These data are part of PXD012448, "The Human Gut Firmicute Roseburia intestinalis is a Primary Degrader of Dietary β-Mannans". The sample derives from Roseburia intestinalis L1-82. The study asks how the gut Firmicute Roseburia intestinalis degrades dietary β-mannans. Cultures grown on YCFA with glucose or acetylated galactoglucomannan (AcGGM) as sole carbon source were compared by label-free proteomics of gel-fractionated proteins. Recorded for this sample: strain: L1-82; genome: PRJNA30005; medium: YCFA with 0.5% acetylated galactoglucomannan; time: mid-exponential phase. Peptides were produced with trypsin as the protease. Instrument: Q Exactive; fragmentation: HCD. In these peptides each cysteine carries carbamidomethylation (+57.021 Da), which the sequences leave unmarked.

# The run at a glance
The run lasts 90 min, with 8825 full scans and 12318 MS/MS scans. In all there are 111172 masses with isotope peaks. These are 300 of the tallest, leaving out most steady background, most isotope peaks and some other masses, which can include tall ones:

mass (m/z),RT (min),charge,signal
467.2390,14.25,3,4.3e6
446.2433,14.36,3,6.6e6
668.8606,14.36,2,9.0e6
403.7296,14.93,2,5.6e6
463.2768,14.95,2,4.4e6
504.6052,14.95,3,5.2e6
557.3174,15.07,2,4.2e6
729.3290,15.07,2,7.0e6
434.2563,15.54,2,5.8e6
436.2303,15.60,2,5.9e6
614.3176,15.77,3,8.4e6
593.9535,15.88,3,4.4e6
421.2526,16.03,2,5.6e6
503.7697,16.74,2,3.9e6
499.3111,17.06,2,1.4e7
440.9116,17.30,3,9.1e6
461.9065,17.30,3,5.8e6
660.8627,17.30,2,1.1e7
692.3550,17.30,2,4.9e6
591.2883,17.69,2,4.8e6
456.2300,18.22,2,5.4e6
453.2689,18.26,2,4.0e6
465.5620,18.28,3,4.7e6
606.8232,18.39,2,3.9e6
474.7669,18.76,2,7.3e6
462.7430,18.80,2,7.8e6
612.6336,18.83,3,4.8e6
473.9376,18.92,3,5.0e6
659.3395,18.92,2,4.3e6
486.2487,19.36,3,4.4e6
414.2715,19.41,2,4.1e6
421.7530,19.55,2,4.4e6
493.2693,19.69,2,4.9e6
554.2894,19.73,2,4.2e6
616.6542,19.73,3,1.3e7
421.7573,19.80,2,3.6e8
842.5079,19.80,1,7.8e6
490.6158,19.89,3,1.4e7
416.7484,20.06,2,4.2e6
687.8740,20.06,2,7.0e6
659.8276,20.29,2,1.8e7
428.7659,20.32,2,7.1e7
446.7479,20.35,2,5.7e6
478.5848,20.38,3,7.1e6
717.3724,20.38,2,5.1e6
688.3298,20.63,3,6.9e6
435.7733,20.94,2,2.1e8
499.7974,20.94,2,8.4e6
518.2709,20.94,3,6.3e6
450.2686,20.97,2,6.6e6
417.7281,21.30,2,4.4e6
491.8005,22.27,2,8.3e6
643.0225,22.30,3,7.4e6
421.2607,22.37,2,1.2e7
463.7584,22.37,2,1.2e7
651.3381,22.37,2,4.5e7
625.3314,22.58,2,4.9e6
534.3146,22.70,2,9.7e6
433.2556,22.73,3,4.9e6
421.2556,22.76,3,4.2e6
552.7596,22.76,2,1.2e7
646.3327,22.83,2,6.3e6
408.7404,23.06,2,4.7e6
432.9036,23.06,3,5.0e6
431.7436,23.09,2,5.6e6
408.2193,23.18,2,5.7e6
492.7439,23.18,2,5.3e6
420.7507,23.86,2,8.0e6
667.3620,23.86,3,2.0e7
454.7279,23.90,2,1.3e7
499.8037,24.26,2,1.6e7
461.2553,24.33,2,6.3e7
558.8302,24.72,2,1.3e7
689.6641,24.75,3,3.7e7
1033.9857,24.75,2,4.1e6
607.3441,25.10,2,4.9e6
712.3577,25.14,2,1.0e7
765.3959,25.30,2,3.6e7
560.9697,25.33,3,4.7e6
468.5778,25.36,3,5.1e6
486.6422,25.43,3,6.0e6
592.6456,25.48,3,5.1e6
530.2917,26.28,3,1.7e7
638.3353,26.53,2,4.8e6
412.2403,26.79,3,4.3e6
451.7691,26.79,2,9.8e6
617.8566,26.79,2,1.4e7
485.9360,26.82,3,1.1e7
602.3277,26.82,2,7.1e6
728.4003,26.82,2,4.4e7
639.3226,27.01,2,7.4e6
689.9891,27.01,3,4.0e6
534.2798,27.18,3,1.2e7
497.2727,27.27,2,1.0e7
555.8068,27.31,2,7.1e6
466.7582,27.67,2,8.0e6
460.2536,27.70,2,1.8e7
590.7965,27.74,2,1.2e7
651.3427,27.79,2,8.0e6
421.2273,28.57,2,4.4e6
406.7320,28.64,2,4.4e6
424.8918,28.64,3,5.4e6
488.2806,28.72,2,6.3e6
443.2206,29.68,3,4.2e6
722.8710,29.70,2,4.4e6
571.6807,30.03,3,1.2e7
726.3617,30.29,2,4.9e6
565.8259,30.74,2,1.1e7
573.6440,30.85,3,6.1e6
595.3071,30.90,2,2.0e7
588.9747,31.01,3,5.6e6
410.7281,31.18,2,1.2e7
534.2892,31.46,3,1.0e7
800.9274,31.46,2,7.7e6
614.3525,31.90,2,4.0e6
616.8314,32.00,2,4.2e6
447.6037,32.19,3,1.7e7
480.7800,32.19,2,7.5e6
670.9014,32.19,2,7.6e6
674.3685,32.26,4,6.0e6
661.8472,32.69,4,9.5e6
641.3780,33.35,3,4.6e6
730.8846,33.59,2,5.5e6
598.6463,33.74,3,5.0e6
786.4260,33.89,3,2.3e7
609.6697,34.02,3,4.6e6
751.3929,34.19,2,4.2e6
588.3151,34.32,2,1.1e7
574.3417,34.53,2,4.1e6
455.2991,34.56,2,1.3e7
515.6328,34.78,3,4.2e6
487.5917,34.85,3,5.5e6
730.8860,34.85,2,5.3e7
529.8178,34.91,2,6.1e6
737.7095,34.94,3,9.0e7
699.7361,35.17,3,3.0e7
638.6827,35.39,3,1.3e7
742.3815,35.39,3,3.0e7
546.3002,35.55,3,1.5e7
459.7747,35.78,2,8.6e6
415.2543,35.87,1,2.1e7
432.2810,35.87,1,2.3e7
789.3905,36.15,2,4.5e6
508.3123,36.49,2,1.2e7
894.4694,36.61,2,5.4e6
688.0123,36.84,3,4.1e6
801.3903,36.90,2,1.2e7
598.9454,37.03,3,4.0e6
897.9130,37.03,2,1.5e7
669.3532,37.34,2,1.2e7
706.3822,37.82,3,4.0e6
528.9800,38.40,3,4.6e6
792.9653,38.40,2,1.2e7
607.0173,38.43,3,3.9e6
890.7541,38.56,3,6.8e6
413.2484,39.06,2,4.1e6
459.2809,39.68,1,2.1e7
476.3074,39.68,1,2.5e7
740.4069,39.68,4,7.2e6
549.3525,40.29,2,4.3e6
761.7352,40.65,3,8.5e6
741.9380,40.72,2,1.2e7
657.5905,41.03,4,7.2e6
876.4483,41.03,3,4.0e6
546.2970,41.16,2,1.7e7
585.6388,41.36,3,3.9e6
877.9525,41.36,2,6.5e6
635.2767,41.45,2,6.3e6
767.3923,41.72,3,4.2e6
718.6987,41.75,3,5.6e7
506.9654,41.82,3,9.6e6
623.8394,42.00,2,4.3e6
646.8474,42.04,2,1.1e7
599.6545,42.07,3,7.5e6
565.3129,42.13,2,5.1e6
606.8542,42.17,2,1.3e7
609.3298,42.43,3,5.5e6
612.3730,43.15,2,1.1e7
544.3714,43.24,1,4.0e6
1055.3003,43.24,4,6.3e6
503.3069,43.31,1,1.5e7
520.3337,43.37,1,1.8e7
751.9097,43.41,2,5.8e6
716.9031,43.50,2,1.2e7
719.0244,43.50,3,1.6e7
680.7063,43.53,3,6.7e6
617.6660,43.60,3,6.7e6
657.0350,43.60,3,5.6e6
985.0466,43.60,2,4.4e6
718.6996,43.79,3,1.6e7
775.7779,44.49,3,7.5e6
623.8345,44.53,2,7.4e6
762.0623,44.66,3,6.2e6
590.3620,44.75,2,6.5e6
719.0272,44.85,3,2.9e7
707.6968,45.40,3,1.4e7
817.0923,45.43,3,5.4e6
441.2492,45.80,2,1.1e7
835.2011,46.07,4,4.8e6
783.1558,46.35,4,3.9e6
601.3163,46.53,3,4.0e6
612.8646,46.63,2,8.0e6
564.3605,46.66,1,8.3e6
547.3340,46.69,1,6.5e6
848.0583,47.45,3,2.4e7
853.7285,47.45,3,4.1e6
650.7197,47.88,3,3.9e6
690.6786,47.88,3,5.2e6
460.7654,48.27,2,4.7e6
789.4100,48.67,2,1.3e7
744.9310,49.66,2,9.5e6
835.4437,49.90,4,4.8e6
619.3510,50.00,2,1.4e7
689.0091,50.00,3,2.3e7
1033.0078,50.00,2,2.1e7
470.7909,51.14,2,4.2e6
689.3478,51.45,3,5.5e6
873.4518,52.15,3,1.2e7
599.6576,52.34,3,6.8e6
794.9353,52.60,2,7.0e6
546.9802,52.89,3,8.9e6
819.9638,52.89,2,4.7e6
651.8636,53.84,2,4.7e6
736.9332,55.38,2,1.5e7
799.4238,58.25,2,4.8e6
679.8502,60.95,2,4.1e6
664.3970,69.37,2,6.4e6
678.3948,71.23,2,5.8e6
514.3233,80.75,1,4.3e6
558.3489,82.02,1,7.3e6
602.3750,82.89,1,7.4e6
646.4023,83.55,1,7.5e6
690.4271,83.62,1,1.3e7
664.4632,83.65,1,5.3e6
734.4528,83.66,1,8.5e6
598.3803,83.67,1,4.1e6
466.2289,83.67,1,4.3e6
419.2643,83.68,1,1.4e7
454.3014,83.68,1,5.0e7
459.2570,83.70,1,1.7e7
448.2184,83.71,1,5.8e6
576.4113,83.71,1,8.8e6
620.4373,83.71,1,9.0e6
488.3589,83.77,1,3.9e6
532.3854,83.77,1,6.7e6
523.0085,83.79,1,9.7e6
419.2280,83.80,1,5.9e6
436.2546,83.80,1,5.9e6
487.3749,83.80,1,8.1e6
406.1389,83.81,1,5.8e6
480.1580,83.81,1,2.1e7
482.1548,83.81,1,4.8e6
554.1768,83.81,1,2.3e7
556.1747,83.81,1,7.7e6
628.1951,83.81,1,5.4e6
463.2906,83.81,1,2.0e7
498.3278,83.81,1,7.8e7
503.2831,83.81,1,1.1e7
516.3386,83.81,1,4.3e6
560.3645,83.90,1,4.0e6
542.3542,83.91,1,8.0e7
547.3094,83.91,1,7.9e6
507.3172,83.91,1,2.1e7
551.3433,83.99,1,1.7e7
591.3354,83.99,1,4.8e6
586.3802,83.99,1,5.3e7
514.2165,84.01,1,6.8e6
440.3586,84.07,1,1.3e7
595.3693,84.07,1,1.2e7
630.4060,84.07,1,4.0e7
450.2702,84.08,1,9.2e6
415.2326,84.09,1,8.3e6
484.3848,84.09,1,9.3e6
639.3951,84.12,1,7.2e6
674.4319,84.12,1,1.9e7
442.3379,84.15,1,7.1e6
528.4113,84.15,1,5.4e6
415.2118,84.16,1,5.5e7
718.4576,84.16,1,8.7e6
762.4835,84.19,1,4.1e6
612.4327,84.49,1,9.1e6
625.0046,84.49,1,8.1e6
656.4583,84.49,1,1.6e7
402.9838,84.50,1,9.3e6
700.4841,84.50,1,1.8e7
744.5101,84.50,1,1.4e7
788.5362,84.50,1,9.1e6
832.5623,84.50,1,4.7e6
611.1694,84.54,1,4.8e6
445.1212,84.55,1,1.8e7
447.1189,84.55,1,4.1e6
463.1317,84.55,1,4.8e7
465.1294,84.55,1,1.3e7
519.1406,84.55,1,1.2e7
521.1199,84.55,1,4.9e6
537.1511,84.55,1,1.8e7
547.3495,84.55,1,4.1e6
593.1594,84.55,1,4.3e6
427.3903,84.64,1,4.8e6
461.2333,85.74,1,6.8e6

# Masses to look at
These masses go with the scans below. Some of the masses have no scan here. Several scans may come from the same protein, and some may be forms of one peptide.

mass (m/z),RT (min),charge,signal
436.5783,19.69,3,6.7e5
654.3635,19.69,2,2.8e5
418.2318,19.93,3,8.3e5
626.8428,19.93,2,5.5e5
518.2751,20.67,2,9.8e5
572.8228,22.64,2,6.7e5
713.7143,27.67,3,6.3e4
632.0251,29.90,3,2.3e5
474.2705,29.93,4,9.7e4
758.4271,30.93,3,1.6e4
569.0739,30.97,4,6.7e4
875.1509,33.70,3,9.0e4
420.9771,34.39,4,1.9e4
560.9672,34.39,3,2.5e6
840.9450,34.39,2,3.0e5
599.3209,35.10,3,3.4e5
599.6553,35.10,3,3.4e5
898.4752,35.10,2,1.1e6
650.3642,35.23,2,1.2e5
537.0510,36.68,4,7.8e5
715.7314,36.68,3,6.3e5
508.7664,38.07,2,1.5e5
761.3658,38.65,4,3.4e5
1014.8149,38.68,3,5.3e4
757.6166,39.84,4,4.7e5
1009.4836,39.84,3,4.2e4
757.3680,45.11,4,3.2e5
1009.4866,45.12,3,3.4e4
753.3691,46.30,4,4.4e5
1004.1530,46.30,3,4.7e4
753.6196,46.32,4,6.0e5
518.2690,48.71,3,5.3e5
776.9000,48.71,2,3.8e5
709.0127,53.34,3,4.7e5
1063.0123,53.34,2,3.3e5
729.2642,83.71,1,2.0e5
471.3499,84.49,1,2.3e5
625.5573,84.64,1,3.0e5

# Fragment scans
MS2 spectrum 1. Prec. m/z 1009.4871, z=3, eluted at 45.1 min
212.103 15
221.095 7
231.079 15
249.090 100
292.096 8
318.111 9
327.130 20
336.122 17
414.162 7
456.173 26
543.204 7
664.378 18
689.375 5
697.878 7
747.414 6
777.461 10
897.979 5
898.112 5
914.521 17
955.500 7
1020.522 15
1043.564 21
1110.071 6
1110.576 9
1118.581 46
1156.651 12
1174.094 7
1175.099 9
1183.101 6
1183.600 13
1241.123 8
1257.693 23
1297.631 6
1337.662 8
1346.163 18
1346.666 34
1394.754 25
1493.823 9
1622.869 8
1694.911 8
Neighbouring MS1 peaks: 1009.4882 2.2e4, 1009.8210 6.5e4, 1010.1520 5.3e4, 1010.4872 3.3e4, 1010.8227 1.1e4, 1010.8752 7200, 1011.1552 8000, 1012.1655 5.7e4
Peak annotations: 664.378 [y6], 777.461 [y7 +L], 914.521 [y8 +H], 1043.564 [y9 +E], 1156.651 [y10 +I], 1257.693 [y11 +T], 1394.754 [y12 +H], 697.878 [y12^2+], 1493.823 [y13 +V], 747.414 [y13^2+], 1622.869 [y14 +E], 897.979 [y16^2+ +TA], 1020.522 [y18^2+ +MN], 1118.581 [y20^2+ +PV], 1183.101 [y21^2+ +E], 1297.631 [y23^2+ +ND], 1346.163 [y24^2+ +P], 249.090 [b2 +M[+15.9949]T], 336.122 [b3 +S], 1110.071 [y20-17^2+], 1174.094 [y21-18^2+], 231.079 [b2-18], 318.111 [b3-18], 221.095 [a2], 212.103 [internal PN], 327.130 [internal PND], 414.162 [internal SPND], 456.173 [internal PNDE], 1110.576 [y20-17^2+ M+1], 1183.600 [y21^2+ M+1], 1346.666 [y24^2+ M+1]
Candidates, best first:
1. M[+15.9949]TSPNDEPVMNTAEVHTIEHLGATFLR	99%
Source protein: S-ribosylhomocysteine lyase (luxS, C7GD57)

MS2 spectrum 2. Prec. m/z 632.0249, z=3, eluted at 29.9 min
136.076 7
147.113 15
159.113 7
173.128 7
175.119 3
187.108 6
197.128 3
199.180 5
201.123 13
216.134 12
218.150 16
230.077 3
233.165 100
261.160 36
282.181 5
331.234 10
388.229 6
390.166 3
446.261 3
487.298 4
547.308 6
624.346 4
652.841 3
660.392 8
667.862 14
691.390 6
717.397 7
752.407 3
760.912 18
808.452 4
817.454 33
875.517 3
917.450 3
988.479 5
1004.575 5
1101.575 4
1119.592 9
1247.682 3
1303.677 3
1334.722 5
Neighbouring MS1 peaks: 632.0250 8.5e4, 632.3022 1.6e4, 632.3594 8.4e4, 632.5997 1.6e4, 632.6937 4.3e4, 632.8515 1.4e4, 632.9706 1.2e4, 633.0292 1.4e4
Peak annotations: 147.113 [y1 +K], 218.150 [y2 +A], 331.234 [y3 +I], 446.261 [y4 +D], 547.308 [y5 +T], 660.392 [y6 +L], 875.517 [y8 +SK], 1119.592 [y10 +DE], 1247.682 [y11 +K], 624.346 [y11^2+], 1334.722 [y12 +S], 667.862 [y12^2+], 717.397 [y13^2+ +V], 760.912 [y14^2+ +S], 817.454 [y15^2+ +L], 261.160 [b2 +FI], 201.123 [y2-17], 1101.575 [y10-18], 808.452 [y15-18^2+], 233.165 [a2], 159.113 [internal SV-28], 187.108 [internal SV], 216.134 [internal SK]
Candidates, best first:
1. FILSVSKDESKLTDIAK	99%
Source protein: Twitching motility protein PilT (ROSINTL182_08258, C7GEA6)

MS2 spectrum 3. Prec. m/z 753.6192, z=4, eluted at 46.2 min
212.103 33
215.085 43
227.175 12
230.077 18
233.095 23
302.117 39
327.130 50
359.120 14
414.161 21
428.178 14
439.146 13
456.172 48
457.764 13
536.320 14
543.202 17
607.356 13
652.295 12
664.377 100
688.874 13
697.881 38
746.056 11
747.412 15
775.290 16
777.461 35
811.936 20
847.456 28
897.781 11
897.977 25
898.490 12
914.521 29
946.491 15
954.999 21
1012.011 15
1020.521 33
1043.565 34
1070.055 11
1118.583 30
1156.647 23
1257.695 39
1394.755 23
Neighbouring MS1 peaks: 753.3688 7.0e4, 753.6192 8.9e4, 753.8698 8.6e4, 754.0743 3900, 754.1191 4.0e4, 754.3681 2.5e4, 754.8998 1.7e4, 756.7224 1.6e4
Peak annotations: 536.320 [y4], 607.356 [y5 +A], 664.377 [y6 +G], 777.461 [y7 +L], 914.521 [y8 +H], 457.764 [y8^2+], 1043.565 [y9 +E], 1156.647 [y10 +I], 1257.695 [y11 +T], 1394.755 [y12 +H], 697.881 [y12^2+], 747.412 [y13^2+ +V], 811.936 [y14^2+ +E], 847.456 [y15^2+ +A], 897.977 [y16^2+ +T], 954.999 [y17^2+ +N], 1020.521 [y18^2+ +M], 1070.055 [y19^2+ +V], 1118.583 [y20^2+ +P], 746.056 [y20^3+], 897.781 [y24^3+], 233.095 [b2 +MT], 775.290 [b7], 688.874 [y12-18^2+], 946.491 [y17-17^2+], 1012.011 [y18-17^2+], 215.085 [b2-18], 302.117 [b3-18], 212.103 [internal PN], 230.077 [internal ND], 327.130 [internal PND], 359.120 [internal NDE], 414.161 [internal SPND], 456.172 [internal PNDE], 652.295 [internal PNDEPV]
Candidates, best first:
1. MTSPNDEPVMNTAEVHTIEHLGATFLR as its M+1 isotope	99%
Source protein: S-ribosylhomocysteine lyase (luxS, C7GD57)

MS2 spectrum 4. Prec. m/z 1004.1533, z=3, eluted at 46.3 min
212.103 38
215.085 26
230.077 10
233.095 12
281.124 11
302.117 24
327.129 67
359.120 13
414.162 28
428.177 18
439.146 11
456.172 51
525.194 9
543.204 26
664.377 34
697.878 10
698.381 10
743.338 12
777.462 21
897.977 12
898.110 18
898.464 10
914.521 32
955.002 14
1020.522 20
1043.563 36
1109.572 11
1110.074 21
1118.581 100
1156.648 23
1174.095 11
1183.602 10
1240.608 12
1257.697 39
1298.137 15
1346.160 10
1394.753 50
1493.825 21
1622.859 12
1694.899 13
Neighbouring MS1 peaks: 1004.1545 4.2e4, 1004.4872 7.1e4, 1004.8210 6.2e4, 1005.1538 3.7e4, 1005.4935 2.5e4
Relative to scan 1, the neutral mass is about 16.00 Da lighter. Shared peaks include scan 1's y12, y12^2+, y13, y14, y16^2+, y18^2+, y20^2+ and y24^2+. Shifted by that mass: that scan's b2 to 233.095.
Peak annotations: 664.377 [y6], 777.462 [y7 +L], 914.521 [y8 +H], 1043.563 [y9 +E], 1156.648 [y10 +I], 1257.697 [y11 +T], 1394.753 [y12 +H], 697.878 [y12^2+], 1493.825 [y13 +V], 1622.859 [y14 +E], 897.977 [y16^2+ +TA], 955.002 [y17^2+ +N], 1020.522 [y18^2+ +M], 1118.581 [y20^2+ +PV], 1240.608 [y22^2+ +DE], 1346.160 [y24^2+ +PN], 233.095 [b2 +MT], 1109.572 [y20-18^2+], 1110.074 [y20-17^2+], 1174.095 [y21-18^2+], 215.085 [b2-18], 302.117 [b3-18], 212.103 [internal PN], 230.077 [internal ND], 327.129 [internal PND], 359.120 [internal NDE], 414.162 [internal SPND], 456.172 [internal PNDE], 698.381 [y12^2+ M+1]
Candidates, best first:
1. MTSPNDEPVMNTAEVHTIEHLGATFLR	99%
Source protein: S-ribosylhomocysteine lyase (luxS, C7GD57)

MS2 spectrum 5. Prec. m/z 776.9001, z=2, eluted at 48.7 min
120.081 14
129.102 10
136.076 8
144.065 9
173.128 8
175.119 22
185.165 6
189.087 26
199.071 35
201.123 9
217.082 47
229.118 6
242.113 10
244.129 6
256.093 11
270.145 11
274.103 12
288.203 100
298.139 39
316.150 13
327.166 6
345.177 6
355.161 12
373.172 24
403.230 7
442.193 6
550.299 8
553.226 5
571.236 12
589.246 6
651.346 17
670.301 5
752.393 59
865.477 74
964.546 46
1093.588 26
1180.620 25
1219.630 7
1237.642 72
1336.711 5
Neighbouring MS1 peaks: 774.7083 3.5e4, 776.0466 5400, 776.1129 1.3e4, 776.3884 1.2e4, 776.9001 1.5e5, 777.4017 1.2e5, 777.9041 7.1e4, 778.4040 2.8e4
Peak annotations: 175.119 [y1 +R], 288.203 [y2 +L], 403.230 [y3 +D], 550.299 [y4 +F], 651.346 [y5 +T], 752.393 [y6 +T], 865.477 [y7 +I], 964.546 [y8 +V], 1093.588 [y9 +E], 1180.620 [y10 +S], 1237.642 [y11 +G], 1336.711 [y12 +V], 217.082 [b2 +DT], 316.150 [b3 +V], 373.172 [b4 +G], 589.246 [b6 +SE], 1219.630 [y11-18], 199.071 [b2-18], 298.139 [b3-18], 355.161 [b4-18], 442.193 [b5-18], 571.236 [b6-18], 670.301 [b7-18], 189.087 [a2], 345.177 [a4], 173.128 [internal TV-28], 201.123 [internal TV], 229.118 [internal EV], 244.129 [internal VGS], 256.093 [internal GSE-18], 274.103 [internal GSE], 120.081 [F immonium]
Candidates, best first:
1. DTVGSEVITTFDLR	99%
Source protein: S-ribosylhomocysteine lyase (luxS, C7GD57)

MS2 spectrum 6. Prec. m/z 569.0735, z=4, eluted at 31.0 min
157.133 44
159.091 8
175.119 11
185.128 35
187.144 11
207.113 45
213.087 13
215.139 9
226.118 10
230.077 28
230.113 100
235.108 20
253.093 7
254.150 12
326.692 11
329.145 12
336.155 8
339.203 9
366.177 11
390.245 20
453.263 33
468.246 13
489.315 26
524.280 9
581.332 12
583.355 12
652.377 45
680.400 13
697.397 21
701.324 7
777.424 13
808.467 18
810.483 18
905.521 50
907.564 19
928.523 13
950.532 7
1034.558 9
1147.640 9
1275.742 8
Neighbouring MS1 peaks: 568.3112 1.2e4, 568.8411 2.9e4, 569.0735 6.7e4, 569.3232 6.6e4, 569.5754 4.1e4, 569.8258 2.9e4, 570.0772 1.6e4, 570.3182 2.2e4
Peak annotations: 390.245 [y3 +SRK], 489.315 [y4 +V], 652.377 [y5 +Y], 326.692 [y5^2+], 808.467 [y7 +GV], 905.521 [y8 +P], 453.263 [y8^2+], 1034.558 [y9 +E], 1147.640 [y10 +L], 1275.742 [y11 +K], 185.128 [b2 +IA], 254.150 [b3-18], 157.133 [a2], 187.144 [internal TI-28], 207.113 [internal SF-28], 215.139 [internal TI], 235.108 [internal SF], 253.093 [internal DH], 336.155 [internal SFT], 366.177 [internal IDH]
Candidates, best first:
1. IASFTIDHIKLEPGVYVSRK	90%
Source protein: S-ribosylhomocysteine lyase (luxS, C7GD57)

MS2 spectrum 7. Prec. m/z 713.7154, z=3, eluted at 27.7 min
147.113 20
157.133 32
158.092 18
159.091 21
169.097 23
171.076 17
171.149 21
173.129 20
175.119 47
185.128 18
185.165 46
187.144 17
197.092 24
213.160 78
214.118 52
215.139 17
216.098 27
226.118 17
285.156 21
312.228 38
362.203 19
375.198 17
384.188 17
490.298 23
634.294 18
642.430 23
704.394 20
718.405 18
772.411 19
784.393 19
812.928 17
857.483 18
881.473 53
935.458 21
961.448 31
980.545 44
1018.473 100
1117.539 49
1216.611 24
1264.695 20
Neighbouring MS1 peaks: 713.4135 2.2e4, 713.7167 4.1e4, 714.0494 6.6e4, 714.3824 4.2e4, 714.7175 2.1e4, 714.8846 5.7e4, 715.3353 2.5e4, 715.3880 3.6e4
Peak annotations: 147.113 [y1 +K], 362.203 [y3 +SQ], 490.298 [y4 +K], 718.405 [y6 +LD], 881.473 [y7 +Y], 980.545 [y8 +V], 1264.695 [y11 +GNI], 812.928 [y15^2+], 214.118 [b2 +VN], 197.092 [b2-17], 384.188 [b4-18], 285.156 [internal GNI]
Candidates, best first:
1. VNTSITSATGNIVYLDKSQK	90%
Source protein: Twitching motility protein PilT (ROSINTL182_08258, C7GEA6)

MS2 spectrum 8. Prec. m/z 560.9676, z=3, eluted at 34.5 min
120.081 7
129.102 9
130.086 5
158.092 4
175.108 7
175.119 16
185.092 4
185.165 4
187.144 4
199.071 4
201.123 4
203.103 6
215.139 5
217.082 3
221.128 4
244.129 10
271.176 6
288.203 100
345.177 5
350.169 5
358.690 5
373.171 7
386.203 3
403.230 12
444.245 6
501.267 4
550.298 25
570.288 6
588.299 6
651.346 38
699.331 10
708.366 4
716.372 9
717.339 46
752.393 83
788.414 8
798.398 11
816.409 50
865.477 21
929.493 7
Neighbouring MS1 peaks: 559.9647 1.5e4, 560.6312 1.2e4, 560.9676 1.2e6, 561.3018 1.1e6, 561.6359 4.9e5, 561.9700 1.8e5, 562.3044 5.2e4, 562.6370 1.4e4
Relative to scan 5, this peptide measures about 128.10 Da heavier. Recurring here: scan 5's y1, y2, y3, y4, y5, y6 and y7. Shifted by that mass: scan 5's b2 to 345.177 (b3 here), b3 to 444.245 (b4 here), b4 to 501.267 (b5 here), b6 to 717.339 (b7 here).
Peak annotations: 175.119 [y1 +R], 288.203 [y2 +L], 403.230 [y3 +D], 550.298 [y4 +F], 651.346 [y5 +T], 752.393 [y6 +T], 865.477 [y7 +I], 244.129 [b2 +KD], 345.177 [b3 +T], 444.245 [b4 +V], 501.267 [b5 +G], 588.299 [b6 +S], 717.339 [b7 +E], 816.409 [b8 +V], 929.493 [b9 +I], 158.092 [y1-17], 271.176 [y2-17], 386.203 [y3-17], 570.288 [b6-18], 699.331 [b7-18], 350.169 [b7-18^2+], 798.398 [b8-18], 788.414 [a8], 175.108 [internal TT-28], 185.092 [internal TT-18], 187.144 [internal IT-28], 199.071 [internal DT-18], 201.123 [internal TV], 203.103 [internal TT], 215.139 [internal IT], 217.082 [internal DT], 373.171 [internal DTVG], 120.081 [F immonium]
Candidates, best first:
1. KDTVGSEVITTFDLR	99%
Source protein: S-ribosylhomocysteine lyase (luxS, C7GD57)

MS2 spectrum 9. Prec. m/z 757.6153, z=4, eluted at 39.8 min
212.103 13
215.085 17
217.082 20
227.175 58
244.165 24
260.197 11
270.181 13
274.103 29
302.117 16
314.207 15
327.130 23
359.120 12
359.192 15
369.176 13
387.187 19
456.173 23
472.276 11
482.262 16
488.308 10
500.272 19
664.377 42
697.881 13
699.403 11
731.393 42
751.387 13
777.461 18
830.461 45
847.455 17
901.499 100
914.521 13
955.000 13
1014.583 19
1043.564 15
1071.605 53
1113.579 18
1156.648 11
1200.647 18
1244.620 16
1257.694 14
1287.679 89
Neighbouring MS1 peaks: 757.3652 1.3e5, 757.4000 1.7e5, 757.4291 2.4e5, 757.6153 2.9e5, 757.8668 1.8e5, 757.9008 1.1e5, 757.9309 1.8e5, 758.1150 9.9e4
Peak annotations: 664.377 [y6], 777.461 [y7 +L], 914.521 [y8 +H], 1043.564 [y9 +E], 1156.648 [y10 +I], 1257.694 [y11 +T], 697.881 [y12^2+ +H], 847.455 [y15^2+ +AEV], 955.000 [y17^2+ +NT], 751.387 [y20^3+ +PVM[+15.9949]], 215.085 [b2-18], 302.117 [b3-18], 327.130 [internal PND], 359.120 [internal NDE], 456.173 [internal PNDE]
Candidates, best first:
1. MTSPNDEPVM[+15.9949]NTAEVHTIEHLGATFLR as its M+1 isotope	70%
2. MTSPN[+0.9840]DEPVM[+15.9949]NTAEVHTIEHLGATFLR	15%
A deamidated peptide is hard to tell from a heavier isotope of the unmodified one.
Source protein: S-ribosylhomocysteine lyase (luxS, C7GD57)

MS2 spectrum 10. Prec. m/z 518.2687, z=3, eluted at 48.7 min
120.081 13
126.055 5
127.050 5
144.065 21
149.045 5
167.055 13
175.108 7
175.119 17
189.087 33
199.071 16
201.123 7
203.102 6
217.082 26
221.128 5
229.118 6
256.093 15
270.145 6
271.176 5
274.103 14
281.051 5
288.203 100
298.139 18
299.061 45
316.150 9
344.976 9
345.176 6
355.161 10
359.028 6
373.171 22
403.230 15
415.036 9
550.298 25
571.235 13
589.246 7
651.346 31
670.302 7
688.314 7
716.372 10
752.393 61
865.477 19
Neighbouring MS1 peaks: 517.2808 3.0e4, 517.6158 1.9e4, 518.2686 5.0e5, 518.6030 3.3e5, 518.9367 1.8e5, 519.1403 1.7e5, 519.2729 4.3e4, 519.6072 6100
The same neutral mass as scan 5, at another charge and at about the same time. Shared peaks include scan 5's b6, y1, y2, y3, y4, y5, y6 and y7.
Peak annotations: 175.119 [y1 +R], 288.203 [y2 +L], 403.230 [y3 +D], 550.298 [y4 +F], 651.346 [y5 +T], 752.393 [y6 +T], 865.477 [y7 +I], 217.082 [b2 +DT], 316.150 [b3 +V], 373.171 [b4 +G], 589.246 [b6 +SE], 688.314 [b7 +V], 271.176 [y2-17], 199.071 [b2-18], 298.139 [b3-18], 355.161 [b4-18], 571.235 [b6-18], 670.302 [b7-18], 189.087 [a2], 345.176 [a4], 175.108 [internal TT-28], 201.123 [internal TV], 203.102 [internal TT], 229.118 [internal EV], 256.093 [internal GSE-18], 274.103 [internal GSE], 120.081 [F immonium]
Candidates, best first:
1. DTVGSEVITTFDLR	99%
Source protein: S-ribosylhomocysteine lyase (luxS, C7GD57)

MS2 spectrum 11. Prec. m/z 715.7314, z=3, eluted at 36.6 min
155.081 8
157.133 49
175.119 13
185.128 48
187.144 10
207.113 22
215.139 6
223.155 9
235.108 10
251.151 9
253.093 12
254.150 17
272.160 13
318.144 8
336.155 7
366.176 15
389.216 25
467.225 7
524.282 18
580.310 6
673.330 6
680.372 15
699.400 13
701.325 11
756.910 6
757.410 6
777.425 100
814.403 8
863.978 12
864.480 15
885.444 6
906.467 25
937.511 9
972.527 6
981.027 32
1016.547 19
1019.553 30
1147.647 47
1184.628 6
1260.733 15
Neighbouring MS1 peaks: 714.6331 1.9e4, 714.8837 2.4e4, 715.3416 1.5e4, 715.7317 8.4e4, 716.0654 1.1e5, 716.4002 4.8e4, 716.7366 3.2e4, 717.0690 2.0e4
Against scan 6, the neutral mass is about 128.09 Da lighter. Shared peaks include that scan's b2. Moved by the same mass, divided by the ion's charge: that scan's y5 to 524.282 (y4 here), y7 to 680.372 (y6 here), y8 to 777.425 (y7 here), y8^2+ to 389.216 (y7^2+ here), y9 to 906.467 (y8 here).
Peak annotations: 175.119 [y1 +R], 524.282 [y4 +YVS], 680.372 [y6 +GV], 777.425 [y7 +P], 389.216 [y7^2+], 906.467 [y8 +E], 1019.553 [y9 +L], 1147.647 [y10 +K], 1260.733 [y11 +I], 699.400 [y12^2+ +H], 756.910 [y13^2+ +D], 863.978 [y15^2+ +TI], 937.511 [y16^2+ +F], 981.027 [y17^2+ +S], 1016.547 [y18^2+ +A], 185.128 [b2 +IA], 272.160 [b3 +S], 885.444 [b8], 254.150 [b3-18], 157.133 [a2], 155.081 [internal PG], 187.144 [internal TI-28], 207.113 [internal SF-28], 215.139 [internal TI], 223.155 [internal HI-28], 235.108 [internal SF], 251.151 [internal HI], 253.093 [internal DH], 318.144 [internal SFT-18], 336.155 [internal SFT], 366.176 [internal IDH], 467.225 [internal TIDH], 757.410 [y13^2+ M+1], 864.480 [y15^2+ M+1]
Candidates, best first:
1. IASFTIDHIKLEPGVYVSR	99%
Source protein: S-ribosylhomocysteine lyase (luxS, C7GD57)

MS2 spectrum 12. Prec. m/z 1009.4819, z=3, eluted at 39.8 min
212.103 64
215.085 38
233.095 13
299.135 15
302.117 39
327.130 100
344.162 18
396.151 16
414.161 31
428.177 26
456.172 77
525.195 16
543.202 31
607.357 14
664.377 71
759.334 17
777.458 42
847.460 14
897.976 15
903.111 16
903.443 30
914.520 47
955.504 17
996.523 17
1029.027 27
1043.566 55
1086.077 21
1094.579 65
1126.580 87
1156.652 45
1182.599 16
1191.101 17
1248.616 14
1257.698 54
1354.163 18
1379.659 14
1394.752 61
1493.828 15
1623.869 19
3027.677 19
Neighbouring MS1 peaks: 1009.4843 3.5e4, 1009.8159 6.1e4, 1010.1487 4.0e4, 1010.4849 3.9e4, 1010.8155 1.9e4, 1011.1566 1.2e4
Same precursor as scan 1, but 5 min earlier. A modification may sit on another residue here, which would move the fragments between the two sites. The peaks in common include scan 1's y7, y8, y9, y10, y11, y12, y13 and y16^2+.
Peak annotations: 607.357 [y5], 664.377 [y6 +G], 777.458 [y7 +L], 914.520 [y8 +H], 1043.566 [y9 +E], 1156.652 [y10 +I], 1257.698 [y11 +T], 1394.752 [y12 +H], 1493.828 [y13 +V], 847.460 [y15^2+ +AE], 897.976 [y16^2+ +T], 1126.580 [y20^2+], 1191.101 [y21^2+ +E], 1248.616 [y22^2+ +D], 1354.163 [y24^2+ +PN], 903.111 [y24^3+], 233.095 [b2 +MT], 1094.579 [y20-64^2+], 1182.599 [y21-17^2+], 215.085 [b2-18], 302.117 [b3-18], 212.103 [internal PN], 299.135 [internal SPN], 327.130 [internal PND], 344.162 [internal PVM[+15.9949]], 414.161 [internal SPND], 456.172 [internal PNDE], 903.443 [y24^3+ M+1]
Candidates, best first:
1. MTSPNDEPVM[+15.9949]NTAEVHTIEHLGATFLR	99%
Source protein: S-ribosylhomocysteine lyase (luxS, C7GD57)

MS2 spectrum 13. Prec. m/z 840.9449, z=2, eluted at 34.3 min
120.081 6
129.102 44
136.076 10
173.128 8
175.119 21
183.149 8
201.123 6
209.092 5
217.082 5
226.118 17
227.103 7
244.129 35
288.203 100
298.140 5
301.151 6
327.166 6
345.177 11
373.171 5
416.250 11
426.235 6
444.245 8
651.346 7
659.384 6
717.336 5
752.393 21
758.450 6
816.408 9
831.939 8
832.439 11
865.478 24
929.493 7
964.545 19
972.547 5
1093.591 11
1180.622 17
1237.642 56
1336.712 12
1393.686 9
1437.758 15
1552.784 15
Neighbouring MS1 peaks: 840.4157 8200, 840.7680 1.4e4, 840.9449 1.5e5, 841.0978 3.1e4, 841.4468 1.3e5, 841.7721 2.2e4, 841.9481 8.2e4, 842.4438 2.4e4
The same neutral mass as scan 8, at another charge and at about the same time. The peaks in common include scan 8's b7, b8, b9, y1, y2, y5, y6 and y7.
Peak annotations: 175.119 [y1 +R], 288.203 [y2 +L], 651.346 [y5 +TFD], 752.393 [y6 +T], 865.478 [y7 +I], 964.545 [y8 +V], 1093.591 [y9 +E], 1180.622 [y10 +S], 1237.642 [y11 +G], 1336.712 [y12 +V], 1437.758 [y13 +T], 1552.784 [y14 +D], 244.129 [b2 +KD], 345.177 [b3 +T], 444.245 [b4 +V], 717.336 [b7 +GSE], 816.408 [b8 +V], 929.493 [b9 +I], 1393.686 [b13], 226.118 [b2-18], 227.103 [b2-17], 327.166 [b3-18], 426.235 [b4-18], 416.250 [a4], 831.939 [precursor-18^2+], 173.128 [internal TV-28], 201.123 [internal TV], 217.082 [internal DT], 373.171 [internal DTVG], 120.081 [F immonium], 832.439 [precursor-18^2+ M+1]
Candidates, best first:
1. KDTVGSEVITTFDLR	99%
Source protein: S-ribosylhomocysteine lyase (luxS, C7GD57)

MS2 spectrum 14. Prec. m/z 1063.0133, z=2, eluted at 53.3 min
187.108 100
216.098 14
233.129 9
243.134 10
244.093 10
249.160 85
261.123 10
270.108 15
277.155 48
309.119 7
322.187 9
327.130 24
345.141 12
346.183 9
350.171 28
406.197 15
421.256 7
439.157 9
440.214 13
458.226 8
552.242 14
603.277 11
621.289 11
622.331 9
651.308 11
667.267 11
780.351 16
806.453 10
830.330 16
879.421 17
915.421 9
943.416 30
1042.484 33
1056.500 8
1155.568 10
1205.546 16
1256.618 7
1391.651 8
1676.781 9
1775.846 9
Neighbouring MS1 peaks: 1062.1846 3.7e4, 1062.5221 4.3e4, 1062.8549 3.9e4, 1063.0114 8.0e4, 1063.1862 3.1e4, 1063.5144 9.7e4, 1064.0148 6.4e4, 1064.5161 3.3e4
Peak annotations: 187.108 [y2 +PA], 350.171 [y3 +Y], 1391.651 [y12], 277.155 [b2 +YL], 406.197 [b3 +E], 621.289 [b5 +NT], 1676.781 [b14], 1775.846 [b15 +V], 603.277 [b5-18], 879.421 [b7-18], 249.160 [a2], 216.098 [internal NT], 233.129 [internal YP-28], 243.134 [internal LE], 244.093 [internal EN], 261.123 [internal YP], 322.187 [internal AHL], 327.130 [internal ENT-18], 345.141 [internal ENT], 421.256 [internal AHLV], 439.157 [internal DDAH], 458.226 [internal LENT]
Candidates, best first:
1. YLENTLYDIDDAHLVYPA	90%
Source protein: S-ribosylhomocysteine lyase (luxS, C7GD57)

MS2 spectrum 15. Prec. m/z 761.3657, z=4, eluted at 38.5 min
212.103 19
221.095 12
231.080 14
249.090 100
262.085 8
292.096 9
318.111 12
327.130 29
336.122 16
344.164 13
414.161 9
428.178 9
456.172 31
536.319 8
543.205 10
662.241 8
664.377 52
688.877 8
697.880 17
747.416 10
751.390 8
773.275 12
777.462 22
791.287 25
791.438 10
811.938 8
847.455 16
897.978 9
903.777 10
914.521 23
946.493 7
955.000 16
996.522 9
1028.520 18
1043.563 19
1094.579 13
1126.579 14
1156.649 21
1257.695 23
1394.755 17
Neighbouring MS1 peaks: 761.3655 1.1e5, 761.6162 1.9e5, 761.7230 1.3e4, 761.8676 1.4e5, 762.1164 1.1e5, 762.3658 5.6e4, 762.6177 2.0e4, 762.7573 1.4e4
Compared with scan 1, the neutral mass is about 15.99 Da heavier. Shared peaks include that scan's y8, y9, y10, y11, y12, y12^2+, y13^2+ and y16^2+. Moved by the same mass, divided by the ion's charge: that scan's y18^2+ to 1028.520, y20^2+ to 1126.579.
Peak annotations: 536.319 [y4], 664.377 [y6 +GA], 777.462 [y7 +L], 914.521 [y8 +H], 1043.563 [y9 +E], 1156.649 [y10 +I], 1257.695 [y11 +T], 1394.755 [y12 +H], 697.880 [y12^2+], 747.416 [y13^2+ +V], 811.938 [y14^2+ +E], 847.455 [y15^2+ +A], 897.978 [y16^2+ +T], 955.000 [y17^2+ +N], 1028.520 [y18^2+ +M[+15.9949]], 1126.579 [y20^2+ +PV], 751.390 [y20^3+], 249.090 [b2 +M[+15.9949]T], 336.122 [b3 +S], 662.241 [b6 +PND], 791.287 [b7 +E], 688.877 [y12-18^2+], 946.493 [y17-17^2+], 996.522 [y18-64^2+], 1094.579 [y20-64^2+], 231.080 [b2-18], 318.111 [b3-18], 773.275 [b7-18], 221.095 [a2], 212.103 [internal PN], 262.085 [internal M[+15.9949]N], 327.130 [internal PND], 344.164 [internal PVM[+15.9949]], 414.161 [internal SPND], 456.172 [internal PNDE]
Candidates, best first:
1. M[+15.9949]TSPNDEPVM[+15.9949]NTAEVHTIEHLGATFLR	99%
Source protein: S-ribosylhomocysteine lyase (luxS, C7GD57)

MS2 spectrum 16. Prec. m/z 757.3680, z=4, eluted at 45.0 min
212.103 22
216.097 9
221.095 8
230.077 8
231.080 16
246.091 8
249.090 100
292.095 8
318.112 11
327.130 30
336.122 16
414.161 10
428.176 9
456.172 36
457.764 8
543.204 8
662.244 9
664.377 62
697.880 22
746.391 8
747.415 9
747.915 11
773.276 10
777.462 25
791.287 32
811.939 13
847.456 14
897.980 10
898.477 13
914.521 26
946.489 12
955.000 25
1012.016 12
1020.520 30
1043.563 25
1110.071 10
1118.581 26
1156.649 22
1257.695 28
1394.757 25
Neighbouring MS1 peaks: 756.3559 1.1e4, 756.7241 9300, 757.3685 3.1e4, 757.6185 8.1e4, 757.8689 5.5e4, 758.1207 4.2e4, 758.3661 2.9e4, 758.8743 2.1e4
Same neutral mass as scan 1, in a different charge state and at about the same time. Recurring here: scan 1's y10, y11, y12, y12^2+, y13^2+, y16^2+, y18^2+ and y20^2+.
Peak annotations: 664.377 [y6], 777.462 [y7 +L], 914.521 [y8 +H], 457.764 [y8^2+], 1043.563 [y9 +E], 1156.649 [y10 +I], 1257.695 [y11 +T], 1394.757 [y12 +H], 697.880 [y12^2+], 747.415 [y13^2+ +V], 811.939 [y14^2+ +E], 847.456 [y15^2+ +A], 897.980 [y16^2+ +T], 955.000 [y17^2+ +N], 1020.520 [y18^2+ +M], 1118.581 [y20^2+ +PV], 249.090 [b2 +M[+15.9949]T], 336.122 [b3 +S], 662.244 [b6 +PND], 791.287 [b7 +E], 946.489 [y17-17^2+], 1012.016 [y18-17^2+], 1110.071 [y20-17^2+], 231.080 [b2-18], 318.112 [b3-18], 773.276 [b7-18], 221.095 [a2], 212.103 [internal PN], 216.097 [internal NT], 230.077 [internal ND], 246.091 [internal MN], 327.130 [internal PND], 414.161 [internal SPND], 456.172 [internal PNDE], 747.915 [y13^2+ M+1], 898.477 [y16^2+ M+1]
Candidates, best first:
1. M[+15.9949]TSPNDEPVMNTAEVHTIEHLGATFLR	99%
Source protein: S-ribosylhomocysteine lyase (luxS, C7GD57)

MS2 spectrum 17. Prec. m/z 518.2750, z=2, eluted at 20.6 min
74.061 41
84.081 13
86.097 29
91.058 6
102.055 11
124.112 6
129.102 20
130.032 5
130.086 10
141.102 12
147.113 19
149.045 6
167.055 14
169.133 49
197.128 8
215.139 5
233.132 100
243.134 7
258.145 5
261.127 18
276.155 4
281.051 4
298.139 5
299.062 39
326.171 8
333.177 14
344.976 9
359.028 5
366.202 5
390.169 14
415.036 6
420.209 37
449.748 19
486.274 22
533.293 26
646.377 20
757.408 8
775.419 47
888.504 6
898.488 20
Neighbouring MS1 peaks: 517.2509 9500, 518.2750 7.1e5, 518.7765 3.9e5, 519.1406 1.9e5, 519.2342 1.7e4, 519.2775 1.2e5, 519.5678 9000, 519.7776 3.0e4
Peak annotations: 147.113 [y1 +K], 276.155 [y2 +E], 333.177 [y3 +G], 420.209 [y4 +S], 533.293 [y5 +I], 646.377 [y6 +I], 775.419 [y7 +E], 888.504 [y8 +I], 261.127 [b2 +M[+15.9949]I], 390.169 [b3 +E], 129.102 [y1-18], 130.086 [y1-17], 258.145 [y2-18], 757.408 [y7-18], 197.128 [b2-64], 326.171 [b3-64], 233.132 [a2], 486.274 [precursor-64^2+], 215.139 [internal IE-28], 243.134 [internal IE], 84.081 [K-17 immonium], 86.097 [L/I immonium], 102.055 [E immonium]
Candidates, best first:
1. M[+15.9949]IEIISGEK	99%
Source protein: Twitching motility protein PilT (ROSINTL182_08258, C7GEA6)

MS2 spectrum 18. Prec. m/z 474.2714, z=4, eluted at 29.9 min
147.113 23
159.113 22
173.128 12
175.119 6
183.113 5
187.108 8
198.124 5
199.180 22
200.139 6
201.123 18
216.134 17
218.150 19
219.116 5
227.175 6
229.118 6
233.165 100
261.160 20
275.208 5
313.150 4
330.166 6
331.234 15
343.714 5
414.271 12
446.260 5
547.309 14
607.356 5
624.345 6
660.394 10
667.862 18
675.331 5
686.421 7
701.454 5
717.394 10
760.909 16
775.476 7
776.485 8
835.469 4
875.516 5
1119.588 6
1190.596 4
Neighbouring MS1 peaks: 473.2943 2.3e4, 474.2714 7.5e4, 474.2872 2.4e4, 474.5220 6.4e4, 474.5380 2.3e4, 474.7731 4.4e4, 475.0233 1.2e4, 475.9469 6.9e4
The same neutral mass as scan 2, in a different charge state and at about the same time. Shared peaks include that scan's y5, y6, y8, y10, y11^2+, y12^2+, y13^2+ and y14^2+.
Peak annotations: 147.113 [y1 +K], 218.150 [y2 +A], 331.234 [y3 +I], 446.260 [y4 +D], 547.309 [y5 +T], 660.394 [y6 +L], 875.516 [y8 +SK], 1119.588 [y10 +DE], 624.345 [y11^2+ +K], 667.862 [y12^2+ +S], 717.394 [y13^2+ +V], 760.909 [y14^2+ +S], 261.160 [b2 +FI], 775.476 [b7], 200.139 [y2-18], 201.123 [y2-17], 233.165 [a2], 159.113 [internal SV-28], 187.108 [internal SV], 198.124 [internal SK-18], 199.180 [internal IL-28], 216.134 [internal SK], 227.175 [internal IL], 229.118 [internal DI], 330.166 [internal LTD]
Candidates, best first:
1. FILSVSKDESKLTDIAK	99%
Source protein: Twitching motility protein PilT (ROSINTL182_08258, C7GEA6)

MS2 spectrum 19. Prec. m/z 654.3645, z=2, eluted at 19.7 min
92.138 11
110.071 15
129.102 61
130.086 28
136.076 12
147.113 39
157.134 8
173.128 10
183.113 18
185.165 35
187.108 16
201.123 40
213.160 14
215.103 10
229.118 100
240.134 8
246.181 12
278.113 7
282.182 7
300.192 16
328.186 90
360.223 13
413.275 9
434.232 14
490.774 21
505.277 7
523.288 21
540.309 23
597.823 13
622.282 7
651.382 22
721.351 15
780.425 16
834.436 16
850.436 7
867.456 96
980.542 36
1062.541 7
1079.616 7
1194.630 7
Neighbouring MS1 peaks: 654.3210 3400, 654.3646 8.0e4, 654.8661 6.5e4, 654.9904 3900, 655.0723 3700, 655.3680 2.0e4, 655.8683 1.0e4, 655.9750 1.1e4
Peak annotations: 147.113 [y1 +K], 246.181 [y2 +V], 360.223 [y3 +N], 523.288 [y4 +Y], 651.382 [y5 +K], 780.425 [y6 +E], 867.456 [y7 +S], 434.232 [y7^2+], 980.542 [y8 +I], 490.774 [y8^2+], 1079.616 [y9 +V], 540.309 [y9^2+], 1194.630 [y10 +D], 597.823 [y10^2+], 229.118 [b2 +LD], 328.186 [b3 +V], 1062.541 [b9], 129.102 [y1-18], 130.086 [y1-17], 505.277 [y4-18], 850.436 [y7-17], 201.123 [a2], 300.192 [a3], 185.165 [internal VI-28], 187.108 [internal DV-28], 213.160 [internal VI], 215.103 [internal DV], 278.113 [internal YN], 136.076 [Y immonium]
Candidates, best first:
1. LDVISEKYNVK	99%
Source protein: Twitching motility protein PilT (ROSINTL182_08258, C7GEA6)

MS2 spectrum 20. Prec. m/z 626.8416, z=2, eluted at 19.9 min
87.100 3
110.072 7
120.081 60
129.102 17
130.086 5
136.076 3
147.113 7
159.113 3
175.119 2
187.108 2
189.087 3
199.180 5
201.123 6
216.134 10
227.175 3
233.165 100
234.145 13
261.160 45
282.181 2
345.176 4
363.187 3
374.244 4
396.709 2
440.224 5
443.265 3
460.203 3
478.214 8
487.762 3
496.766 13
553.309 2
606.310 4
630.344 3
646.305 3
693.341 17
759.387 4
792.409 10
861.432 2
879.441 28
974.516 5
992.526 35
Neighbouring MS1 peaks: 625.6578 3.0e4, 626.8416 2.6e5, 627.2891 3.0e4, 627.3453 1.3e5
Compared with scan 2, this peptide measures about 641.38 Da lighter. Recurring here: scan 2's b2 and y1. Shifted by that mass, divided by the ion's charge: that scan's y10 to 478.214 (y4 here), y11 to 606.310 (y5 here), y12 to 693.341 (y6 here), y13^2+ to 396.709 (y7^2+ here), y14^2+ to 440.224 (y8^2+ here).
Peak annotations: 147.113 [y1 +K], 234.145 [y2 +S], 363.187 [y3 +E], 478.214 [y4 +D], 606.310 [y5 +K], 693.341 [y6 +S], 792.409 [y7 +V], 396.709 [y7^2+], 879.441 [y8 +S], 440.224 [y8^2+], 992.526 [y9 +L], 496.766 [y9^2+], 553.309 [y10^2+ +I], 261.160 [b2 +FI], 374.244 [b3 +L], 129.102 [y1-18], 130.086 [y1-17], 216.134 [y2-18], 345.176 [y3-18], 460.203 [y4-18], 861.432 [y8-18], 974.516 [y9-18], 487.762 [y9-18^2+], 443.265 [b4-18], 233.165 [a2], 159.113 [internal SV-28], 187.108 [internal SV], 199.180 [internal IL-28], 201.123 [internal LS], 227.175 [internal IL], 120.081 [F immonium]
Candidates, best first:
1. FILSVSKDESK	99%
Source protein: Twitching motility protein PilT (ROSINTL182_08258, C7GEA6)

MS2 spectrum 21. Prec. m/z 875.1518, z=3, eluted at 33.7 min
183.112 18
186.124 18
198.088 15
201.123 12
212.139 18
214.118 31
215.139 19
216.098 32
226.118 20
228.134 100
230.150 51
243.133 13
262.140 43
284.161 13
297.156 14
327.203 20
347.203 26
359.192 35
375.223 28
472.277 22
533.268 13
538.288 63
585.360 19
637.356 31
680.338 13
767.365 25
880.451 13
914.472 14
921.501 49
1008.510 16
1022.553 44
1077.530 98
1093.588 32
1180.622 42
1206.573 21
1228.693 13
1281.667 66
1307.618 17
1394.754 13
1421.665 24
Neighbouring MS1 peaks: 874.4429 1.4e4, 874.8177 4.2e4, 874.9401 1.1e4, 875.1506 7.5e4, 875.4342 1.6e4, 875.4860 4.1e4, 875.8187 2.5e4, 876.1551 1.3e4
Peak annotations: 262.140 [y2 +DK], 375.223 [y3 +L], 538.288 [y4 +Y], 637.356 [y5 +V], 921.501 [y8 +GNI], 1022.553 [y9 +T], 1093.588 [y10 +A], 1180.622 [y11 +S], 1281.667 [y12 +T], 1394.754 [y13 +I], 230.150 [b2 +TK], 359.192 [b3 +E], 472.277 [b4 +L], 585.360 [b5 +L], 1228.693 [b11], 212.139 [b2-18], 183.112 [internal SI-18], 186.124 [internal VN-28], 198.088 [internal NT-18], 201.123 [internal SI], 214.118 [internal VN], 215.139 [internal IT], 216.098 [internal NT], 228.134 [internal LN], 243.133 [internal EL], 327.203 [internal NIV]
Candidates, best first:
1. TKELLNKVNTSITSATGNIVYLDK as its M+1 isotope	95%
Source protein: Twitching motility protein PilT (ROSINTL182_08258, C7GEA6)

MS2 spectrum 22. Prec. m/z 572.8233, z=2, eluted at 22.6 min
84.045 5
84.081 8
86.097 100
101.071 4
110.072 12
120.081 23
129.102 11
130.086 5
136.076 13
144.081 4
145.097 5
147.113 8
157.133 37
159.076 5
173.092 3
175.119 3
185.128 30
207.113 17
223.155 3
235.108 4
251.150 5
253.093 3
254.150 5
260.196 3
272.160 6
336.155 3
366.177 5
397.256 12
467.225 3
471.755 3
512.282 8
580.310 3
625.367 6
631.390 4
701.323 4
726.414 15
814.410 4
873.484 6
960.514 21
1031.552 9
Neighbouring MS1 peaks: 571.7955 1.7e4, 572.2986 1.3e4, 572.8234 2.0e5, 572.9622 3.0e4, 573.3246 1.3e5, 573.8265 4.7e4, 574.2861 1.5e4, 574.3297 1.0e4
Against scan 11, the neutral mass is about 1000.54 Da lighter. Shared peaks include that scan's b2 and b3. Moved by the same mass: that scan's y11 to 260.196 (y2 here).
Peak annotations: 147.113 [y1 +K], 260.196 [y2 +I], 397.256 [y3 +H], 512.282 [y4 +D], 625.367 [y5 +I], 726.414 [y6 +T], 873.484 [y7 +F], 960.514 [y8 +S], 1031.552 [y9 +A], 185.128 [b2 +IA], 272.160 [b3 +S], 129.102 [y1-18], 130.086 [y1-17], 471.755 [y8-18^2+], 254.150 [b3-18], 157.133 [a2], 159.076 [internal AS], 207.113 [internal SF-28], 223.155 [internal HI-28], 235.108 [internal SF], 251.150 [internal HI], 253.093 [internal DH], 336.155 [internal SFT], 366.177 [internal IDH], 467.225 [internal TIDH], 84.081 [K-17 immonium], 86.097 [L/I immonium], 110.072 [H immonium], 120.081 [F immonium]
Candidates, best first:
1. IASFTIDHIK	99%
Source protein: S-ribosylhomocysteine lyase (luxS, C7GD57)

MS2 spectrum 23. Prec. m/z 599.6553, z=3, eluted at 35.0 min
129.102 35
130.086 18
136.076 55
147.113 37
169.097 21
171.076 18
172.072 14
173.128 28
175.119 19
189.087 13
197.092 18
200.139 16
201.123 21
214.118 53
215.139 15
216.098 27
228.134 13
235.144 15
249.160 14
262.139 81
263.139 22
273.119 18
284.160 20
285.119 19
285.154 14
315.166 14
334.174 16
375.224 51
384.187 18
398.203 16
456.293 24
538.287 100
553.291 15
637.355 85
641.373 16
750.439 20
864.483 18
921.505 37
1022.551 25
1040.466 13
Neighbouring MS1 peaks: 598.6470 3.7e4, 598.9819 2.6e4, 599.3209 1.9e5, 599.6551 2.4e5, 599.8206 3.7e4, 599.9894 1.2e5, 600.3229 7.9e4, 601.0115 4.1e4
Peak annotations: 147.113 [y1 +K], 262.139 [y2 +D], 375.224 [y3 +L], 538.287 [y4 +Y], 637.355 [y5 +V], 750.439 [y6 +I], 864.483 [y7 +N], 921.505 [y8 +G], 1022.551 [y9 +T], 214.118 [b2 +VN], 315.166 [b3 +T], 129.102 [y1-18], 130.086 [y1-17], 197.092 [b2-17], 384.187 [b4-18], 171.076 [internal TS-18], 172.072 [internal GN], 173.128 [internal SI-28], 189.087 [internal TS], 200.139 [internal NI-28], 201.123 [internal SI], 215.139 [internal IT], 216.098 [internal NT], 228.134 [internal NI], 235.144 [internal VY-28], 263.139 [internal VY], 273.119 [internal TGN], 285.154 [internal GNI], 136.076 [Y immonium]
Candidates, best first:
1. VNTSITSATGNIVYLDK as its M+1 isotope	99%
Source protein: Twitching motility protein PilT (ROSINTL182_08258, C7GEA6)

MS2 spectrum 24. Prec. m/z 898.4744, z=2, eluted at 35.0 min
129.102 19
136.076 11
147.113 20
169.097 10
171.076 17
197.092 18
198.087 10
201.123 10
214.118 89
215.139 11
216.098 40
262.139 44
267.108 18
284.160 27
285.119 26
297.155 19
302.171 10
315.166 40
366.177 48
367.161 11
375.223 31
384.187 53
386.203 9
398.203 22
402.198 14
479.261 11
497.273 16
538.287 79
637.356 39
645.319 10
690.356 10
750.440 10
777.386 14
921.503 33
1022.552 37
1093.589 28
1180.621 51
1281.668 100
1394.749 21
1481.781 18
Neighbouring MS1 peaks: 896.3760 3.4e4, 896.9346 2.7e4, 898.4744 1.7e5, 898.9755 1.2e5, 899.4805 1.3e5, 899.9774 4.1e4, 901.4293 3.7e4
Compared with scan 7, this peptide measures about 343.19 Da lighter. Shared peaks include scan 7's b2 and y1. Moved by the same mass: that scan's y6 to 375.223 (y3 here), y7 to 538.287 (y4 here), y8 to 637.356 (y5 here), y11 to 921.503 (y8 here).
Peak annotations: 147.113 [y1 +K], 262.139 [y2 +D], 375.223 [y3 +L], 538.287 [y4 +Y], 637.356 [y5 +V], 750.440 [y6 +I], 921.503 [y8 +GN], 1022.552 [y9 +T], 1093.589 [y10 +A], 1180.621 [y11 +S], 1281.668 [y12 +T], 1394.749 [y13 +I], 1481.781 [y14 +S], 214.118 [b2 +VN], 315.166 [b3 +T], 402.198 [b4 +S], 129.102 [y1-18], 197.092 [b2-17], 297.155 [b3-18], 384.187 [b4-18], 497.273 [b5-18], 198.087 [internal NT-18], 201.123 [internal SI], 215.139 [internal IT], 216.098 [internal NT], 284.160 [internal TSI-18], 302.171 [internal TSI], 386.203 [internal TGNI], 136.076 [Y immonium]
Candidates, best first:
1. VNTSITSATGNIVYLDK	99%
Source protein: Twitching motility protein PilT (ROSINTL182_08258, C7GEA6)

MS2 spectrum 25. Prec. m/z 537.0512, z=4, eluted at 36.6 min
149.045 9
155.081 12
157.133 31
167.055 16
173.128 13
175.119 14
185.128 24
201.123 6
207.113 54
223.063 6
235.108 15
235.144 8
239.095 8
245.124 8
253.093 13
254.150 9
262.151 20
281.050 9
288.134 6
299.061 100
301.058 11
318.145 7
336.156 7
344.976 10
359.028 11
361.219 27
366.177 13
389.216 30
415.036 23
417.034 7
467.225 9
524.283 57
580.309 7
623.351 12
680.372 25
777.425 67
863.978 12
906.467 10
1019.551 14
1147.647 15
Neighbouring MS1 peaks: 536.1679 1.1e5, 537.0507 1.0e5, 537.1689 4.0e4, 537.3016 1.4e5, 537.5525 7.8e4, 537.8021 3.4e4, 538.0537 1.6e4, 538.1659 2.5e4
The same neutral mass as scan 11, in a different charge state and at about the same time. Recurring here: that scan's y4, y6, y7, y7^2+, y8, y9, y10 and y15^2+.
Peak annotations: 175.119 [y1 +R], 262.151 [y2 +S], 361.219 [y3 +V], 524.283 [y4 +Y], 623.351 [y5 +V], 680.372 [y6 +G], 777.425 [y7 +P], 389.216 [y7^2+], 906.467 [y8 +E], 1019.551 [y9 +L], 1147.647 [y10 +K], 863.978 [y15^2+], 185.128 [b2 +IA], 245.124 [y2-17], 254.150 [b3-18], 157.133 [a2], 155.081 [internal PG], 207.113 [internal SF-28], 235.108 [internal SF], 253.093 [internal DH], 318.145 [internal SFT-18], 336.156 [internal SFT], 366.177 [internal IDH], 467.225 [internal TIDH]
Candidates, best first:
1. IASFTIDHIKLEPGVYVSR	99%
Source protein: S-ribosylhomocysteine lyase (luxS, C7GD57)

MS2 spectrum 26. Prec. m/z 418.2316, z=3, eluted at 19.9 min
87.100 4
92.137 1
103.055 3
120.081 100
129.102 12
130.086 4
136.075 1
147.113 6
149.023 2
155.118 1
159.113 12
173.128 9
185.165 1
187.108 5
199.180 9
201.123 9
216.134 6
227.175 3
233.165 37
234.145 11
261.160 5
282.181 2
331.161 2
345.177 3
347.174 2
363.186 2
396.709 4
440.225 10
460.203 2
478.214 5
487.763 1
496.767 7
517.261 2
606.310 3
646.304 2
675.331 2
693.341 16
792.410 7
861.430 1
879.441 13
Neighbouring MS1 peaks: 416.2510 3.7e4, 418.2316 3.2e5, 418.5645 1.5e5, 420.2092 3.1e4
The same neutral mass as scan 20, in a different charge state and at about the same time. Shared peaks include scan 20's y4, y5, y6, y7, y7^2+, y8, y8^2+ and y9^2+.
Peak annotations: 147.113 [y1 +K], 234.145 [y2 +S], 363.186 [y3 +E], 478.214 [y4 +D], 606.310 [y5 +K], 693.341 [y6 +S], 347.174 [y6^2+], 792.410 [y7 +V], 396.709 [y7^2+], 879.441 [y8 +S], 440.225 [y8^2+], 496.767 [y9^2+ +L], 261.160 [b2 +FI], 129.102 [y1-18], 130.086 [y1-17], 216.134 [y2-18], 345.177 [y3-18], 460.203 [y4-18], 675.331 [y6-18], 861.430 [y8-18], 487.763 [y9-18^2+], 233.165 [a2], 159.113 [internal SV-28], 173.128 [internal LS-28], 187.108 [internal SV], 199.180 [internal IL-28], 201.123 [internal LS], 227.175 [internal IL], 331.161 [internal SKD], 120.081 [F immonium]
Candidates, best first:
1. FILSVSKDESK	99%
Source protein: Twitching motility protein PilT (ROSINTL182_08258, C7GEA6)

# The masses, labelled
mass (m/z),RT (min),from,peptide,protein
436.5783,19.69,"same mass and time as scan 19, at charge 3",LDVISEKYNVK,Twitching motility protein PilT (C7GEA6)
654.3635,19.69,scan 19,LDVISEKYNVK,Twitching motility protein PilT (C7GEA6)
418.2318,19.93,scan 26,FILSVSKDESK,Twitching motility protein PilT (C7GEA6)
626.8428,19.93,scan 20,FILSVSKDESK,Twitching motility protein PilT (C7GEA6)
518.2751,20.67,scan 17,M[+15.9949]IEIISGEK,Twitching motility protein PilT (C7GEA6)
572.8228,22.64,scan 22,IASFTIDHIK,luxS
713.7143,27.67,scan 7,VNTSITSATGNIVYLDKSQK,Twitching motility protein PilT (C7GEA6)
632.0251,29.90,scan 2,FILSVSKDESKLTDIAK,Twitching motility protein PilT (C7GEA6)
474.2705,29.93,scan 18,FILSVSKDESKLTDIAK,Twitching motility protein PilT (C7GEA6)
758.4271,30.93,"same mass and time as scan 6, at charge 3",IASFTIDHIKLEPGVYVSRK,luxS
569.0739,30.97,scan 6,IASFTIDHIKLEPGVYVSRK,luxS
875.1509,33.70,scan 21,TKELLNKVNTSITSATGNIVYLDK as its M+1 isotope,Twitching motility protein PilT (C7GEA6)
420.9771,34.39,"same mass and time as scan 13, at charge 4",KDTVGSEVITTFDLR,luxS
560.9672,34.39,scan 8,KDTVGSEVITTFDLR,luxS
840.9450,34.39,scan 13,KDTVGSEVITTFDLR,luxS
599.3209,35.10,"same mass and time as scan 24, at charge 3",VNTSITSATGNIVYLDK,Twitching motility protein PilT (C7GEA6)
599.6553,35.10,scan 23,VNTSITSATGNIVYLDK as its M+1 isotope,Twitching motility protein PilT (C7GEA6)
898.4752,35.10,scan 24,VNTSITSATGNIVYLDK,Twitching motility protein PilT (C7GEA6)
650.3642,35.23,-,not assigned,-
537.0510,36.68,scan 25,IASFTIDHIKLEPGVYVSR,luxS
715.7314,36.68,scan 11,IASFTIDHIKLEPGVYVSR,luxS
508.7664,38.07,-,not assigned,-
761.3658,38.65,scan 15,M[+15.9949]TSPNDEPVM[+15.9949]NTAEVHTIEHLGATFLR,luxS
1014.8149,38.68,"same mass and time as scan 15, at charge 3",M[+15.9949]TSPNDEPVM[+15.9949]NTAEVHTIEHLGATFLR,luxS
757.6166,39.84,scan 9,MTSPNDEPVM[+15.9949]NTAEVHTIEHLGATFLR as its M+1 isotope (uncertain),luxS
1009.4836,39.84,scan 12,MTSPNDEPVM[+15.9949]NTAEVHTIEHLGATFLR,luxS
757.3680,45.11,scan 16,M[+15.9949]TSPNDEPVMNTAEVHTIEHLGATFLR,luxS
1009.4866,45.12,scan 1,M[+15.9949]TSPNDEPVMNTAEVHTIEHLGATFLR,luxS
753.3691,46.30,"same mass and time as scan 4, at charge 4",MTSPNDEPVMNTAEVHTIEHLGATFLR,luxS
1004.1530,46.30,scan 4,MTSPNDEPVMNTAEVHTIEHLGATFLR,luxS
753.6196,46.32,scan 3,MTSPNDEPVMNTAEVHTIEHLGATFLR as its M+1 isotope,luxS
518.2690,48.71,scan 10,DTVGSEVITTFDLR,luxS
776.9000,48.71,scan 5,DTVGSEVITTFDLR,luxS
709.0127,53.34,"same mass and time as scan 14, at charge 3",YLENTLYDIDDAHLVYPA,luxS
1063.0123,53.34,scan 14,YLENTLYDIDDAHLVYPA,luxS
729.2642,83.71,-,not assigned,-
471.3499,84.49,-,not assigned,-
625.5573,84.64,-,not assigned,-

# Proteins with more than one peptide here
- Scans 1, 3, 4, 5, 6, 8, 9, 10, 11, 12, 13, 14, 15, 16, 22 and 25: 7 peptides of S-ribosylhomocysteine lyase (luxS, C7GD57). These scans cover residues 4-64 and 142-159 of its 159 residues.
- Scans 2, 7, 17, 18, 19, 20, 21, 23, 24 and 26: 7 peptides of Twitching motility protein PilT (ROSINTL182_08258, C7GEA6). These scans cover residues 3-11, 16-42 and 108-135 of its 142 residues.